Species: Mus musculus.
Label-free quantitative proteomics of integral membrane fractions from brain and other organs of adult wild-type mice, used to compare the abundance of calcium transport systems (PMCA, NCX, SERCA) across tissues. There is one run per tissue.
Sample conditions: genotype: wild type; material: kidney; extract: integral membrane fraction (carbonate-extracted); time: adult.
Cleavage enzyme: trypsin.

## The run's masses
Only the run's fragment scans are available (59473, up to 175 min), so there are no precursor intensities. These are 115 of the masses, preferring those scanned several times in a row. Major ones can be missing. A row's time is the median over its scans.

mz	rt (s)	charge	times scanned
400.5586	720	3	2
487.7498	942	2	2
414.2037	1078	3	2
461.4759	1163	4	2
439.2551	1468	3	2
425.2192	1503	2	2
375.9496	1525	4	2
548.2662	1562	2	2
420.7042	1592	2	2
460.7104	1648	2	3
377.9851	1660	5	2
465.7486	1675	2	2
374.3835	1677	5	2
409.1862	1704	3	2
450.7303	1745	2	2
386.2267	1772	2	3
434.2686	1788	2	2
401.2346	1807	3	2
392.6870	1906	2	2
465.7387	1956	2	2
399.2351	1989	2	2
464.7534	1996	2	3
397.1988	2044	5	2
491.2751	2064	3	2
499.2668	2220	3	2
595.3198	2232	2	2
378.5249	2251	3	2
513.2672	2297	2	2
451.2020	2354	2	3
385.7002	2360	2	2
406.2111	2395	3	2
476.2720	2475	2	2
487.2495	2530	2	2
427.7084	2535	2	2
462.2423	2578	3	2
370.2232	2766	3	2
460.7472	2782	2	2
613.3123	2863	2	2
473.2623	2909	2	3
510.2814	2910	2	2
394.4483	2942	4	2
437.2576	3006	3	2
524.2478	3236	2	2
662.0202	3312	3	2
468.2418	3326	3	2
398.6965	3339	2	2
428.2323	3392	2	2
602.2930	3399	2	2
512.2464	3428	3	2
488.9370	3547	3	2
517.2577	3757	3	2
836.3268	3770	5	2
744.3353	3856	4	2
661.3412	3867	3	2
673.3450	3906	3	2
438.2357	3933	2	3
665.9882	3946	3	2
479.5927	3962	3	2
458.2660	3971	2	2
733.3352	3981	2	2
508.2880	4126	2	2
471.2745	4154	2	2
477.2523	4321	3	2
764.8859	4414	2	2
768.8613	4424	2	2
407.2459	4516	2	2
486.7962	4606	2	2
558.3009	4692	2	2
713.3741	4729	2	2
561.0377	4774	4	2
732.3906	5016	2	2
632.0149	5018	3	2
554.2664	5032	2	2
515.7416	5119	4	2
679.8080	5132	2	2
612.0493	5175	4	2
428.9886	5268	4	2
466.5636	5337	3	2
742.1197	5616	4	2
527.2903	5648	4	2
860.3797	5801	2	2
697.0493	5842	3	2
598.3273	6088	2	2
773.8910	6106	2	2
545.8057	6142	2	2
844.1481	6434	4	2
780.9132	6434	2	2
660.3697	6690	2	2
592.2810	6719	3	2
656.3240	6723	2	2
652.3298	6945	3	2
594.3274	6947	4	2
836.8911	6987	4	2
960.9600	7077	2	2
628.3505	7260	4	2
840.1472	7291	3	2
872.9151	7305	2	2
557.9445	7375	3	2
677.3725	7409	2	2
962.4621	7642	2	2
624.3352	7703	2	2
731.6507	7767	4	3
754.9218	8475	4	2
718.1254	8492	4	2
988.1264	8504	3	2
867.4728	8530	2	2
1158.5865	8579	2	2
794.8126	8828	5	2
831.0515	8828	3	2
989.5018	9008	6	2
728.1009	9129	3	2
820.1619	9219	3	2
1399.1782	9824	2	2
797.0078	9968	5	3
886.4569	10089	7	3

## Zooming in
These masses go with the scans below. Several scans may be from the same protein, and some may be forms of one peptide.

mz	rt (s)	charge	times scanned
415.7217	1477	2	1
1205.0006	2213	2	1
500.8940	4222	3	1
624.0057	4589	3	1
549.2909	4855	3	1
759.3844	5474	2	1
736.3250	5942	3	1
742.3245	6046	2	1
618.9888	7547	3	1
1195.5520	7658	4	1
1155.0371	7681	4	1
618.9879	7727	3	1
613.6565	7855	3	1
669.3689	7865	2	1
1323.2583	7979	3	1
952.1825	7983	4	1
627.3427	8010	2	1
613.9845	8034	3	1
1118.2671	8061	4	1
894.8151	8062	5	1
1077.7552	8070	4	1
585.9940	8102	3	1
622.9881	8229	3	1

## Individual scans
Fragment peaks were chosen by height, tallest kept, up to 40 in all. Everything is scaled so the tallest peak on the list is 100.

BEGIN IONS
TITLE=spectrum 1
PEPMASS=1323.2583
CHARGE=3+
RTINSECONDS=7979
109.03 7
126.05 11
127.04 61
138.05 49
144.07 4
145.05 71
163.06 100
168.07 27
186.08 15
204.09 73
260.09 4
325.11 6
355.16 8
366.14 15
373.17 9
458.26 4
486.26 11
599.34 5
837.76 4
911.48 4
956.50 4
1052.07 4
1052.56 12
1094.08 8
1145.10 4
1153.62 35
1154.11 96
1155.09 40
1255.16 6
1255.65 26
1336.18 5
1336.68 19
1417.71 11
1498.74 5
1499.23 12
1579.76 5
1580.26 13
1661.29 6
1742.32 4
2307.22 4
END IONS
Assigned peaks: 138.05 HexNAc fragment oxonium, 144.07 HexNAc fragment oxonium, 168.07 HexNAc-2H2O oxonium, 186.08 HexNAc-H2O oxonium, 204.09 HexNAc oxonium, 260.09 b3, 355.16 b4-18, 366.14 HexHexNAc oxonium, 373.17 b4, 458.26 a5, 486.26 b5, 599.34 b6, 956.50 b17-17^2, 1052.07 Y0^2, 1153.62 Y1^2, 1255.16 Y2^2, 1336.18 Y3^2
Top candidate: GDSLIIFVDFKDLTHLN[+1864.6342]R [90%]

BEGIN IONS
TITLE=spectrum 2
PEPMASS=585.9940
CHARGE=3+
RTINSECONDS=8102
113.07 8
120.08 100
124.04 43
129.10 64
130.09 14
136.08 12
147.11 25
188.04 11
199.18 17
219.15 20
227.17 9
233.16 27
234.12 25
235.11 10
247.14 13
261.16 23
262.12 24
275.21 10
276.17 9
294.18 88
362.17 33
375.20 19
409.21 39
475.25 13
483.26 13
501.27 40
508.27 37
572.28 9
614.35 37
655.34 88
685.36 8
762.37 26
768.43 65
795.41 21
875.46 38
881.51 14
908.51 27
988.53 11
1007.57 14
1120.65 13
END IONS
Assigned peaks: 120.08 imm(F), 129.10 y1-18, 130.09 y1-17, 147.11 y1, 199.18 LI-28 internal, 219.15 FV-28 internal, 227.17 LI internal, 233.16 FL-28 internal, 234.12 a2, 247.14 FV internal, 261.16 FL internal, 262.12 b2, 276.17 y2-18, 294.18 y2, 362.17 FVD internal, 375.20 b3, 409.21 y3, 475.25 IFVD internal, 508.27 y4, 655.34 y5, 762.37 b7, 768.43 y6, 875.46 b8, 881.51 y7
Top candidate: NFLKGDSLIIFVDFK [99%]

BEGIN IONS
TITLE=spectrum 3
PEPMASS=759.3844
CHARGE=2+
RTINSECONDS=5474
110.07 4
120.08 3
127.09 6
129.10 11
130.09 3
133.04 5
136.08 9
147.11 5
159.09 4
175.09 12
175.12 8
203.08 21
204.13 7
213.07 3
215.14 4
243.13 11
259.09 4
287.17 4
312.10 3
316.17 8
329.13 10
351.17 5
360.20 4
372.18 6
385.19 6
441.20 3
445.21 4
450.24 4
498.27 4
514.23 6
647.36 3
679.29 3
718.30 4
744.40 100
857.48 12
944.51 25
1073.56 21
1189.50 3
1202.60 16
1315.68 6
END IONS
Assigned peaks: 175.09 a2, 175.12 y1, 203.08 b2, 215.14 LE-28 internal, 243.13 LE internal, 259.09 EE internal, 316.17 b3, 360.20 y3, 372.18 LEE internal, 445.21 b4, 744.40 y7, 857.48 y8, 944.51 y9, 1073.56 y10, 1202.60 y11, 1315.68 y12
Top candidate: AMLEESLPSSLGQR [99%]

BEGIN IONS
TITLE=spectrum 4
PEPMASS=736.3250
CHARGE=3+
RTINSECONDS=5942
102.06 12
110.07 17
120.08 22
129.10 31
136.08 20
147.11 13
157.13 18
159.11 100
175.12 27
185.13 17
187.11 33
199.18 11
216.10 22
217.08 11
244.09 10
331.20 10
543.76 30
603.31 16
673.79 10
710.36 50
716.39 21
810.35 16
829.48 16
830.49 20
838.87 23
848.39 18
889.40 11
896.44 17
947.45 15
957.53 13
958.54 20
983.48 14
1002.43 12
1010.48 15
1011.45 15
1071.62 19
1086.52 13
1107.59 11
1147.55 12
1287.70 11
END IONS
Assigned peaks: 102.06 imm(E), 110.07 imm(H), 120.08 imm(F), 136.08 imm(Y), 159.11 a2, 175.12 y1, 187.11 b2, 216.10 NT internal, 244.09 EN internal, 710.36 y5, 810.35 y12^2, 838.87 y13^2, 889.40 y14^2, 896.44 y6, 1002.43 y16-17^2, 1010.48 y7, 1147.55 y8
Top candidate: SVENTGPMEDHNWPQYFR [99%]

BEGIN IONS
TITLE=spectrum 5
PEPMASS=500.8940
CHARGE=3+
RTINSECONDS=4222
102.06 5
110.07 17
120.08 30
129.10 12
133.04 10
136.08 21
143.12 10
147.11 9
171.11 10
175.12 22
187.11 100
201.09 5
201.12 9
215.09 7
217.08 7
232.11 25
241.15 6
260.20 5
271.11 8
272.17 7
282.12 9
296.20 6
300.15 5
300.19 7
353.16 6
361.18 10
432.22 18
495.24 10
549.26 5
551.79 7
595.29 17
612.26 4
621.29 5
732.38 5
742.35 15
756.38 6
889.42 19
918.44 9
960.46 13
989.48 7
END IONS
Assigned peaks: 102.06 imm(E), 110.07 imm(H), 120.08 imm(F), 133.04 a1, 136.08 imm(Y), 175.12 y1, 187.11 VS internal, 232.11 a2, 271.11 b5^2, 282.12 SGH internal, 353.16 SGHA internal, 361.18 y3, 432.22 y4, 549.26 y9^2, 595.29 y5, 612.26 b6, 621.29 y11^2, 742.35 y6, 889.42 y7, 960.46 y8
Top candidate: C[+57.0215]VSGHAFFYAGER [99%]
Likely also present: VAEVLAGEGHLYSR [z=3] - 171.11 b2, 300.15 b3, 732.38 y6, 918.44 y8, 989.48 y9

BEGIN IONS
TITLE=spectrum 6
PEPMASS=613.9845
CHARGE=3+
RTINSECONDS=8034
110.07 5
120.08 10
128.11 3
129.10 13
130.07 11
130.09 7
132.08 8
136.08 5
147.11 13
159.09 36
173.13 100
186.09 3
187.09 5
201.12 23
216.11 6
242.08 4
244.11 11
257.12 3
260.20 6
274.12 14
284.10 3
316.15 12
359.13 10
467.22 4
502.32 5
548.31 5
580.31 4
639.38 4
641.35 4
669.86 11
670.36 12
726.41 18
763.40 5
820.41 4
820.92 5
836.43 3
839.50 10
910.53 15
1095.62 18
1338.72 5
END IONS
Assigned peaks: 110.07 imm(H), 129.10 y1-18, 130.09 y1-17, 147.11 y1, 159.09 imm(W), 173.13 a2, 186.09 GQ internal, 201.12 b2, 216.11 WG-28 internal, 244.11 WG internal, 257.12 GQA internal, 260.20 y2, 316.15 b3, 359.13 DWG internal, 467.22 ISHQ[+0.9840] internal, 502.32 y4, 548.31 y10^2, 639.38 y5, 641.35 y11^2, 669.86 y12^2, 670.36 y12^2 iso1, 726.41 y6, 820.41 y14^2, 839.50 y7, 910.53 y8, 1095.62 y10, 1338.72 y12
Top candidate: SLDWGWGQAISHQ[+0.9840]LLK [95%]

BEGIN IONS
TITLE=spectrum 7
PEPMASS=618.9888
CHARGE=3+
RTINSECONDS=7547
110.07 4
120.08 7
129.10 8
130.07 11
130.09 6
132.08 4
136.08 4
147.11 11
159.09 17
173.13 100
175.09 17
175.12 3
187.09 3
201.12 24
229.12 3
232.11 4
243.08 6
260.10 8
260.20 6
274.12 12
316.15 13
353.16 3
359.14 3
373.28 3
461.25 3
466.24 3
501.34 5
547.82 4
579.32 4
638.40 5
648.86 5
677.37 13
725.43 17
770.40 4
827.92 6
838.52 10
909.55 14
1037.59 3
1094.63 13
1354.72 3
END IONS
Relative to scan 6, the neutral mass is about 15.01 Da heavier. The peaks in common include that scan's b2, b3, y1 and y2. Shifted by that mass, divided by the ion's charge: that scan's y11^2 to 648.86, y12^2 to 677.37, y14^2 to 827.92.
Assigned peaks: 110.07 imm(H), 129.10 y1-18, 130.09 y1-17, 147.11 y1, 159.09 imm(W), 173.13 a2, 201.12 b2, 229.12 LD internal, 232.11 GW[+15.9949]-28 internal, 260.10 GW[+15.9949] internal, 260.20 y2, 316.15 b3, 353.16 SHQ internal, 359.14 DWG internal, 373.28 y3, 466.24 ISHQ internal, 501.34 y4, 547.82 y10^2, 638.40 y5, 648.86 y11^2, 677.37 y12^2, 725.43 y6, 770.40 y13^2, 827.92 y14^2, 838.52 y7, 909.55 y8, 1094.63 y10
Top candidate: SLDWGW[+15.9949]GQAISHQLLK [90%]

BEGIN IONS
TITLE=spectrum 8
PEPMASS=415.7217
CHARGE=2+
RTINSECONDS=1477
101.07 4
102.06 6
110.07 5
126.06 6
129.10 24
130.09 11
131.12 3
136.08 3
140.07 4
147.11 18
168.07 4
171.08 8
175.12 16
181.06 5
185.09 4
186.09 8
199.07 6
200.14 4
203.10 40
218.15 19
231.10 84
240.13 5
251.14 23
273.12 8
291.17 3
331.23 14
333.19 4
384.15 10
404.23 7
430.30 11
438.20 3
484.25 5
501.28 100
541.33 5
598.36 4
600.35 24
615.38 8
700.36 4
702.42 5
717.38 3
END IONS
Assigned peaks: 102.06 imm(E), 175.12 y1, 203.10 a2, 231.10 b2, 251.14 y5^2, 333.19 y3, 404.23 y4, 484.25 y5-17, 501.28 y5, 600.35 y6
Top candidate: TEVPASAR [99%]

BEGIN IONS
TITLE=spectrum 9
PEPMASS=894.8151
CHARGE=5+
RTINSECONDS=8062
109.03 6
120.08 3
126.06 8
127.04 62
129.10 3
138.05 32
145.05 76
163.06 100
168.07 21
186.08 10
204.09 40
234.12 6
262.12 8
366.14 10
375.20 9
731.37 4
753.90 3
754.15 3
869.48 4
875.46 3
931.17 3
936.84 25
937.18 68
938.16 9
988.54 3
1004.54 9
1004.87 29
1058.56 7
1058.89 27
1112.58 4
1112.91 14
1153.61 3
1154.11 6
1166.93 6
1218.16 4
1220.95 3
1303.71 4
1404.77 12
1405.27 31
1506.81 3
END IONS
Assigned peaks: none made
Top candidate: none found

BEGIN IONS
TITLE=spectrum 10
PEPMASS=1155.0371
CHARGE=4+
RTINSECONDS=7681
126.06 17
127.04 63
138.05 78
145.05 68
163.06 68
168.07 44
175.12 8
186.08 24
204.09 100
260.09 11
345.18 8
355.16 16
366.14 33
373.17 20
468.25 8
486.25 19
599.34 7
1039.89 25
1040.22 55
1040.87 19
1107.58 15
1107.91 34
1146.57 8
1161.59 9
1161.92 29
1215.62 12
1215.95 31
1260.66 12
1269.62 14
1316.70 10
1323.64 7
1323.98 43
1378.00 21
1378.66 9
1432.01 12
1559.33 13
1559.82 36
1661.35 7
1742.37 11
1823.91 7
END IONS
Assigned peaks: 138.05 HexNAc fragment oxonium, 168.07 HexNAc-2H2O oxonium, 175.12 y1, 186.08 HexNAc-H2O oxonium, 204.09 HexNAc oxonium, 260.09 b3, 345.18 a4, 355.16 b4-18, 366.14 HexHexNAc oxonium, 373.17 b4, 468.25 b5-18, 486.25 b5, 599.34 b6, 1039.89 Y1^3, 1040.22 Y1^3 iso1, 1107.58 b10, 1161.59 Y3^3, 1161.92 Y3^3 iso1, 1215.62 Y4^3, 1215.95 Y4^3 iso1, 1269.62 Y5^3, 1559.33 Y1^2, 1559.82 Y1^2 iso1
Top candidate: GDSLIIFVDFKDLTHLN[+1702.5813]RTEVPASAR [90%]

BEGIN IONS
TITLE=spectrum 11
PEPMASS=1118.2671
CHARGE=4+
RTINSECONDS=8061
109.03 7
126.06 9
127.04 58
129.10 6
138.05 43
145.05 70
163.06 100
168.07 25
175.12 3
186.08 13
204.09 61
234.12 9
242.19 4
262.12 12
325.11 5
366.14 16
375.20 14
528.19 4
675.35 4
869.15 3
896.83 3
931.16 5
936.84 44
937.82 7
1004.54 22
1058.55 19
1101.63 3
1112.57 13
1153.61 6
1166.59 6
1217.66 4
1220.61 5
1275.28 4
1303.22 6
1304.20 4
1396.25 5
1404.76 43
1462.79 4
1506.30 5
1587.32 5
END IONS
Assigned peaks: 138.05 HexNAc fragment oxonium, 168.07 HexNAc-2H2O oxonium, 175.12 y1, 186.08 HexNAc-H2O oxonium, 204.09 HexNAc oxonium, 234.12 a2, 242.19 LK internal, 262.12 b2, 366.14 HexHexNAc oxonium, 375.20 b3, 528.19 Hex2HexNAc oxonium, 675.35 b6, 869.15 Y0^3, 936.84 Y1^3, 1004.54 Y2^3, 1058.55 Y3^3, 1101.63 b10, 1112.57 Y4^3, 1166.59 Y5^3, 1303.22 Y0^2, 1404.76 Y1^2, 1462.79 b13, 1506.30 Y2^2, 1587.32 Y3^2
Top candidate: NFLKGDSLIIFVDFKDLTHLN[+1864.6342]R [90%]

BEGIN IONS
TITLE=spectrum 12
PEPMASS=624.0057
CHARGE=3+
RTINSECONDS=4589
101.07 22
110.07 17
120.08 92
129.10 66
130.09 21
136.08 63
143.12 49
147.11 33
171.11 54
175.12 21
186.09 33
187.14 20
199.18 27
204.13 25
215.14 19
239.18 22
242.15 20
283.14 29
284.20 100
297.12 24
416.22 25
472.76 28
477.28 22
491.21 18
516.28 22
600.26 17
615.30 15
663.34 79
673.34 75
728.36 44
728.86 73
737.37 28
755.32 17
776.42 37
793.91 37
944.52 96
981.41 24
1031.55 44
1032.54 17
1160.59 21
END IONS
Assigned peaks: 101.07 imm(Q), 129.10 y1-18, 130.09 y1-17, 143.12 a2, 147.11 y1, 171.11 b2, 186.09 QG internal, 242.15 LQ internal, 284.20 b3, 472.76 y9^2, 477.28 y4, 516.28 y10^2, 663.34 y6, 673.34 y13^2, 728.36 y14-18^2, 728.86 y14-17^2, 737.37 y14^2, 776.42 y7, 793.91 y15^2, 944.52 y9, 1031.55 y10, 1160.59 y11
Top candidate: GLLLQGQESPALGESSRK [99%]

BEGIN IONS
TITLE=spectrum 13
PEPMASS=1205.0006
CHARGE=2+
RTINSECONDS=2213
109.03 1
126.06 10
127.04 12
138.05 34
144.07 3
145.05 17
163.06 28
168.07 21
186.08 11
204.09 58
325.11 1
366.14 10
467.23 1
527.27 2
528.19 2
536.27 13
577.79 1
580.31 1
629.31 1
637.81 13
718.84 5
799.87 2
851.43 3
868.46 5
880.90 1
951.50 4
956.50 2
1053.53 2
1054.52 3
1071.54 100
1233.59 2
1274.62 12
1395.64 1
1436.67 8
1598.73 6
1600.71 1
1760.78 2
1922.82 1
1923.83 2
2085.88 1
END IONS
Assigned peaks: 138.05 HexNAc fragment oxonium, 144.07 HexNAc fragment oxonium, 168.07 HexNAc-2H2O oxonium, 186.08 HexNAc-H2O oxonium, 204.09 HexNAc oxonium, 366.14 HexHexNAc oxonium, 467.23 b4, 528.19 Hex2HexNAc oxonium, 536.27 Y1^2, 580.31 b5, 637.81 Y2^2, 718.84 Y3^2, 799.87 Y4^2, 868.46 Y0, 880.90 Y5^2, 1071.54 Y1, 1274.62 Y2, 1436.67 Y3, 1598.73 Y4, 1760.78 Y5
Top candidate: DLTHLN[+1540.5285]R [90%]

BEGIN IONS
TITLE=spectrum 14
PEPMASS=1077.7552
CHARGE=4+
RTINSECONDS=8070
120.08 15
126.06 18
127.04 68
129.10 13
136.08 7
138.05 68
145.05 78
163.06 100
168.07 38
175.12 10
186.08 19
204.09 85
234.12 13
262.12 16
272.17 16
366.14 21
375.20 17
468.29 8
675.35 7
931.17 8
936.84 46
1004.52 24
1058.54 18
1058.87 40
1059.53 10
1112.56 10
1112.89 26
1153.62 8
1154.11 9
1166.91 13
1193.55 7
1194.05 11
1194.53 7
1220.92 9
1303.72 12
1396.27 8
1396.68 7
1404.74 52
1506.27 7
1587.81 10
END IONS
Assigned peaks: none made
Top candidate: none found

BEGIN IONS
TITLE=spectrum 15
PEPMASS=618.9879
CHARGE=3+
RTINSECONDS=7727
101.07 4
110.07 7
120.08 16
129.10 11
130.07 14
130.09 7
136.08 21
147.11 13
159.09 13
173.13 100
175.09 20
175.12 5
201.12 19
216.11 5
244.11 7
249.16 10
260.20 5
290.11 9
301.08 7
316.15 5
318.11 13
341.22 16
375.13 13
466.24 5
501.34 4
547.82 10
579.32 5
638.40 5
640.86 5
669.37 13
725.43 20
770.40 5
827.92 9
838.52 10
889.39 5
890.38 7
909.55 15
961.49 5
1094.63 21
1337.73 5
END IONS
Same precursor as scan 7, but 3 min later. A modification may sit on another residue here, which would move the fragments between the two sites. The peaks in common include scan 7's y5, y6, y7, y8, y10, y10^2, y13^2 and y14^2.
Assigned peaks: 101.07 imm(Q), 110.07 imm(H), 129.10 y1-18, 130.09 y1-17, 147.11 y1, 159.09 imm(W), 173.13 a2, 201.12 b2, 216.11 GW-28 internal, 244.11 GW internal, 260.20 y2, 290.11 DW[+15.9949]-28 internal, 316.15 b3, 318.11 DW[+15.9949] internal, 375.13 DW[+15.9949]G internal, 466.24 ISHQ internal, 501.34 y4, 547.82 y10^2, 638.40 y5, 640.86 y11^2, 669.37 y12^2, 725.43 y6, 770.40 y13^2, 827.92 y14^2, 838.52 y7, 909.55 y8, 1094.63 y10, 1337.73 y12
Top candidate: SLDW[+15.9949]GWGQAISHQLLK [90%]

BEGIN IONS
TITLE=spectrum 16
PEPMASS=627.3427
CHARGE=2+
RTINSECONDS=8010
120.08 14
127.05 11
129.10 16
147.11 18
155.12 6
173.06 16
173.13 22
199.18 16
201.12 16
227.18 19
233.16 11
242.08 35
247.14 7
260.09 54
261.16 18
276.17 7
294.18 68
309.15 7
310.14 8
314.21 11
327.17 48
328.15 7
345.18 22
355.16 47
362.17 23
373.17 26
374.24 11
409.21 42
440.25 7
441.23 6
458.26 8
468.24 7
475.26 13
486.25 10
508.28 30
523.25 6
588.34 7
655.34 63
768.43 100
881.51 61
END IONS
Compared with scan 2, this peptide measures about 502.29 Da lighter. The peaks in common include scan 2's y1, y2, y3, y4, y5, y6 and y7. Shifted by that mass: scan 2's b7 to 260.09 (b3 here), b8 to 373.17 (b4 here).
Assigned peaks: 120.08 imm(F), 129.10 y1-18, 147.11 y1, 173.06 b2, 173.13 SL-28 internal, 199.18 LI-28 internal, 201.12 SL internal, 227.18 LI internal, 233.16 IF-28 internal, 242.08 b3-18, 247.14 FV internal, 260.09 b3, 261.16 IF internal, 276.17 y2-18, 294.18 y2, 314.21 SLI internal, 345.18 a4, 355.16 b4-18, 362.17 FVD internal, 373.17 b4, 374.24 IIF internal, 409.21 y3, 458.26 a5, 468.24 b5-18, 475.26 IFVD internal, 486.25 b5, 508.28 y4, 655.34 y5, 768.43 y6, 881.51 y7
Top candidate: GDSLIIFVDFK [99%]

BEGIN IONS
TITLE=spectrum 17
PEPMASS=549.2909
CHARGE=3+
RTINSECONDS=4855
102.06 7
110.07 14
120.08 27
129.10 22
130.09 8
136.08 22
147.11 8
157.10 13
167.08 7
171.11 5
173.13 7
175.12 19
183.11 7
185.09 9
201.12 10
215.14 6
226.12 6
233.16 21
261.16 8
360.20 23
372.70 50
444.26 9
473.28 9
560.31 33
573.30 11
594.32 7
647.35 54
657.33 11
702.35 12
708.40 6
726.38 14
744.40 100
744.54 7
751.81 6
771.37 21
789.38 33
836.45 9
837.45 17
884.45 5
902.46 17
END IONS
Against scan 3, this peptide measures about 128.10 Da heavier. Shared peaks include scan 3's y1, y3 and y7. Shifted by that mass: scan 3's b3 to 444.26 (b4 here), b4 to 573.30 (b5 here).
Assigned peaks: 102.06 imm(E), 157.10 PS-28 internal, 167.08 PS-18 internal, 171.11 LG internal, 173.13 SL-28 internal, 175.12 y1, 183.11 b2-17, 185.09 PS internal, 201.12 SL internal, 360.20 y3, 372.70 y7^2, 444.26 b4, 473.28 y4, 560.31 y5, 573.30 b5, 647.35 y6, 702.35 b6, 726.38 y7-18, 744.40 y7, 771.37 b7-18, 789.38 b7, 884.45 b8-18, 902.46 b8
Top candidate: KAMLEESLPSSLGQR [99%]

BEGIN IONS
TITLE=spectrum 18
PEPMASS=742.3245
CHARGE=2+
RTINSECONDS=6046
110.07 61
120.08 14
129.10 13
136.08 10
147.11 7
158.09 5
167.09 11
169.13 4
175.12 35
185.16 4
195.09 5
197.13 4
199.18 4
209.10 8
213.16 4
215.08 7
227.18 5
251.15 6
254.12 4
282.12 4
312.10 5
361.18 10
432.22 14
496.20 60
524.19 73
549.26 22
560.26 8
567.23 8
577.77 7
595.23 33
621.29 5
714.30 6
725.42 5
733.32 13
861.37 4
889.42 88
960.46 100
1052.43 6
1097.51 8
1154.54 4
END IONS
Against scan 5, this peptide measures about 17.03 Da lighter. Recurring here: scan 5's y1, y3, y4, y7, y8, y9^2 and y11^2. Moved by the same mass: scan 5's b6 to 595.23.
Assigned peaks: 110.07 imm(H), 120.08 imm(F), 136.08 imm(Y), 158.09 y1-17, 167.09 GH-28 internal, 175.12 y1, 195.09 GH internal, 209.10 HA internal, 215.08 a2, 282.12 SGH internal, 312.10 b3-18, 361.18 y3, 432.22 y4, 496.20 a5, 524.19 b5, 549.26 y9^2, 567.23 a6, 577.77 y10^2, 595.23 b6, 621.29 y11^2, 733.32 p-18^2, 889.42 y7, 960.46 y8, 1052.43 b9, 1097.51 y9, 1154.54 y10
Top candidate: C[+39.9949]VSGHAFFYAGER [75%]

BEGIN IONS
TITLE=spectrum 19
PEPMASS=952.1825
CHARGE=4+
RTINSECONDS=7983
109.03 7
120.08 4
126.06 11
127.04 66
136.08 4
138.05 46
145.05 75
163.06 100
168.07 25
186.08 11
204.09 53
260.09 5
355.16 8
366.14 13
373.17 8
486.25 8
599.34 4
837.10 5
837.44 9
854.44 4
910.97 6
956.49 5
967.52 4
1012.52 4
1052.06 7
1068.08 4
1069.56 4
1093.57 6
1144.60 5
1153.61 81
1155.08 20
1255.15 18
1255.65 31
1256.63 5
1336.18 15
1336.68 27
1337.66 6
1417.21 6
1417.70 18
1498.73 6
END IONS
Assigned peaks: 120.08 imm(F), 138.05 HexNAc fragment oxonium, 168.07 HexNAc-2H2O oxonium, 186.08 HexNAc-H2O oxonium, 204.09 HexNAc oxonium, 260.09 b3, 355.16 b4-18, 366.14 HexHexNAc oxonium, 373.17 b4, 486.25 b5, 599.34 b6, 837.10 Y2^3, 837.44 Y2^3 iso1, 956.49 b17-17^2, 1052.06 Y0^2, 1153.61 Y1^2, 1255.15 Y2^2, 1255.65 Y2^2 iso1, 1336.18 Y3^2, 1336.68 Y3^2 iso1, 1417.21 Y4^2, 1417.70 Y4^2 iso1
Top candidate: GDSLIIFVDFKDLTHLN[+1702.5813]R [90%]

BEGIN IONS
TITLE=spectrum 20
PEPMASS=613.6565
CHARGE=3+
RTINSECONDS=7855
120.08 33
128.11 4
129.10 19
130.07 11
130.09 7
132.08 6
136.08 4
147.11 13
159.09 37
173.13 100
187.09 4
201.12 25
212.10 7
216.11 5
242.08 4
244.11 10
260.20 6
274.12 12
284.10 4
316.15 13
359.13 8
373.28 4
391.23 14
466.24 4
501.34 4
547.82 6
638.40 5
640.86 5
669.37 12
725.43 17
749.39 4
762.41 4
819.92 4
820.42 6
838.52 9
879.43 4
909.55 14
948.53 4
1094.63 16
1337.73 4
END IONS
Compared with scan 6, the neutral mass is about 0.98 Da lighter. Shared peaks include that scan's b2, b3, y1 and y2. Shifted by that mass: that scan's y4 to 501.34, y5 to 638.40, y6 to 725.43, y7 to 838.52, y8 to 909.55.
Assigned peaks: 129.10 y1-18, 130.09 y1-17, 147.11 y1, 159.09 imm(W), 173.13 a2, 201.12 b2, 216.11 WG-28 internal, 244.11 WG internal, 260.20 y2, 316.15 b3, 359.13 DWG internal, 373.28 y3, 466.24 ISHQ internal, 501.34 y4, 547.82 y10^2, 638.40 y5, 640.86 y11^2, 669.37 y12^2, 725.43 y6, 762.41 y13^2, 819.92 y14^2, 838.52 y7, 909.55 y8, 1094.63 y10, 1337.73 y12
Top candidate: SLDWGWGQAISHQLLK [99%]

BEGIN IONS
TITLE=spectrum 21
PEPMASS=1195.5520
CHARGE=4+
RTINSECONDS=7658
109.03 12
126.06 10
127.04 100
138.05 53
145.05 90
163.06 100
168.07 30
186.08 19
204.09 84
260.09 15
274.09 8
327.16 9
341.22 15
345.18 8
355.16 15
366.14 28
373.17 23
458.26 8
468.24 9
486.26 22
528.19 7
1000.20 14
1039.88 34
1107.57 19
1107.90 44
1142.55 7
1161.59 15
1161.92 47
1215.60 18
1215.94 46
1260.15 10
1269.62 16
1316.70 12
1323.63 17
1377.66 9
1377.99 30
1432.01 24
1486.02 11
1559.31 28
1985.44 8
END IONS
Assigned peaks: none made
Top candidate: unknown

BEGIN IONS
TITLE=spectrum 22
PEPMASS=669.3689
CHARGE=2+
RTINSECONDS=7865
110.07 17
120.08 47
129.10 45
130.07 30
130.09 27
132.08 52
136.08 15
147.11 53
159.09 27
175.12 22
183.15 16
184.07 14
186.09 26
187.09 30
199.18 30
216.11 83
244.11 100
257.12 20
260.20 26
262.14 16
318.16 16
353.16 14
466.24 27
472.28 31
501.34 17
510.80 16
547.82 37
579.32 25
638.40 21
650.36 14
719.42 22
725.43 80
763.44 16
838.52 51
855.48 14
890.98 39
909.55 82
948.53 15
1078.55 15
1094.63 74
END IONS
Relative to scan 20, the neutral mass is about 501.22 Da lighter. The peaks in common include scan 20's y2, y4, y5, y6, y7, y8, y10 and y10^2.
Assigned peaks: 110.07 imm(H), 129.10 y1-18, 130.09 y1-17, 147.11 y1, 159.09 imm(W), 186.09 GQ internal, 216.11 a2, 244.11 b2, 257.12 GQA internal, 260.20 y2, 353.16 SHQ internal, 466.24 ISHQ internal, 501.34 y4, 510.80 y9-17^2, 547.82 y10^2, 638.40 y5, 725.43 y6, 838.52 y7, 909.55 y8, 1078.55 b10, 1094.63 y10
Top candidate: GWGQAISHQLLK [99%]

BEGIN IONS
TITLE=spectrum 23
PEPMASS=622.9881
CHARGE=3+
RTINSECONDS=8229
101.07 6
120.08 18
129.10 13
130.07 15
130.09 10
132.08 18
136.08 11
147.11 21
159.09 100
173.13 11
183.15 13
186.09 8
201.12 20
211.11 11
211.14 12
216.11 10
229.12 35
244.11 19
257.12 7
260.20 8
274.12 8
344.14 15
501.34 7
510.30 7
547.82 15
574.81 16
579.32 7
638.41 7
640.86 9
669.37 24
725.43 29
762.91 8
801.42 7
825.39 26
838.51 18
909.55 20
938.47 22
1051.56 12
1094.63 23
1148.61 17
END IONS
Relative to scan 20, the neutral mass is about 27.99 Da heavier. Shared peaks include that scan's y4, y6, y7, y8, y10, y10^2, y11^2 and y12^2. Shifted by that mass: scan 20's b2 to 229.12, b3 to 344.14.
Assigned peaks: 101.07 imm(Q), 129.10 y1-18, 130.09 y1-17, 147.11 y1, 159.09 imm(W), 186.09 GQ internal, 201.12 a2, 211.11 b2-18, 216.11 WG-28 internal, 229.12 b2, 244.11 WG internal, 257.12 GQA internal, 260.20 y2, 344.14 b3, 501.34 y4, 510.30 y9-18^2, 547.82 y10^2, 640.86 y11^2, 669.37 y12^2, 725.43 y6, 838.51 y7, 909.55 y8, 1094.63 y10
Top candidate: [+27.9949]-SLDWGWGQAISHQLLK [85%]

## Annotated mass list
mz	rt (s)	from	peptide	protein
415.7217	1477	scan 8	TEVPASAR	Mep1a
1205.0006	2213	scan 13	DLTHLN[+1540.5285]R	Mep1a
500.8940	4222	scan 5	C[+57.0215]VSGHAFFYAGER	Mep1a
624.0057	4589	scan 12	GLLLQGQESPALGESSRK	Mep1a
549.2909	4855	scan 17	KAMLEESLPSSLGQR	Mep1a
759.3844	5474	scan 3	AMLEESLPSSLGQR	Mep1a
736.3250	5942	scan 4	SVENTGPMEDHNWPQYFR	Mep1a
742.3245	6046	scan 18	C[+39.9949]VSGHAFFYAGER (uncertain)	Mep1a, if the peptide is right
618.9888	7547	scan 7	SLDWGW[+15.9949]GQAISHQLLK	Mep1a
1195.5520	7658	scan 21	unknown	-
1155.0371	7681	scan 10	GDSLIIFVDFKDLTHLN[+1702.5813]RTEVPASAR	Mep1a
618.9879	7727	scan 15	SLDW[+15.9949]GWGQAISHQLLK	Mep1a
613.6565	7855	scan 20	SLDWGWGQAISHQLLK	Mep1a
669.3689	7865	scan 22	GWGQAISHQLLK	Mep1a
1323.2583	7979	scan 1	GDSLIIFVDFKDLTHLN[+1864.6342]R	Mep1a
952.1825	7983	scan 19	GDSLIIFVDFKDLTHLN[+1702.5813]R	Mep1a
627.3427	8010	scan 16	GDSLIIFVDFK	Mep1a
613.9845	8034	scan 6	SLDWGWGQAISHQ[+0.9840]LLK	Mep1a
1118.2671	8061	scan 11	NFLKGDSLIIFVDFKDLTHLN[+1864.6342]R	Mep1a
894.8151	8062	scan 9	unknown	-
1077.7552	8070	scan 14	unknown	-
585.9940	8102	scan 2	NFLKGDSLIIFVDFK	Mep1a
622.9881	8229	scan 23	[+27.9949]-SLDWGWGQAISHQLLK	Mep1a

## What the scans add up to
- Scans 1, 2, 3, 4, 5, 6, 7, 8, 10, 11, 12, 13, 15, 16, 17, 19, 20, 22 and 23: 14 peptides of Meprin A subunit alpha (Mep1a, P28825). These scans cover residues 563-578, 581-610, 616-647, 655-672 and 697-709 of its 747 residues. Scan 18 may belong here too.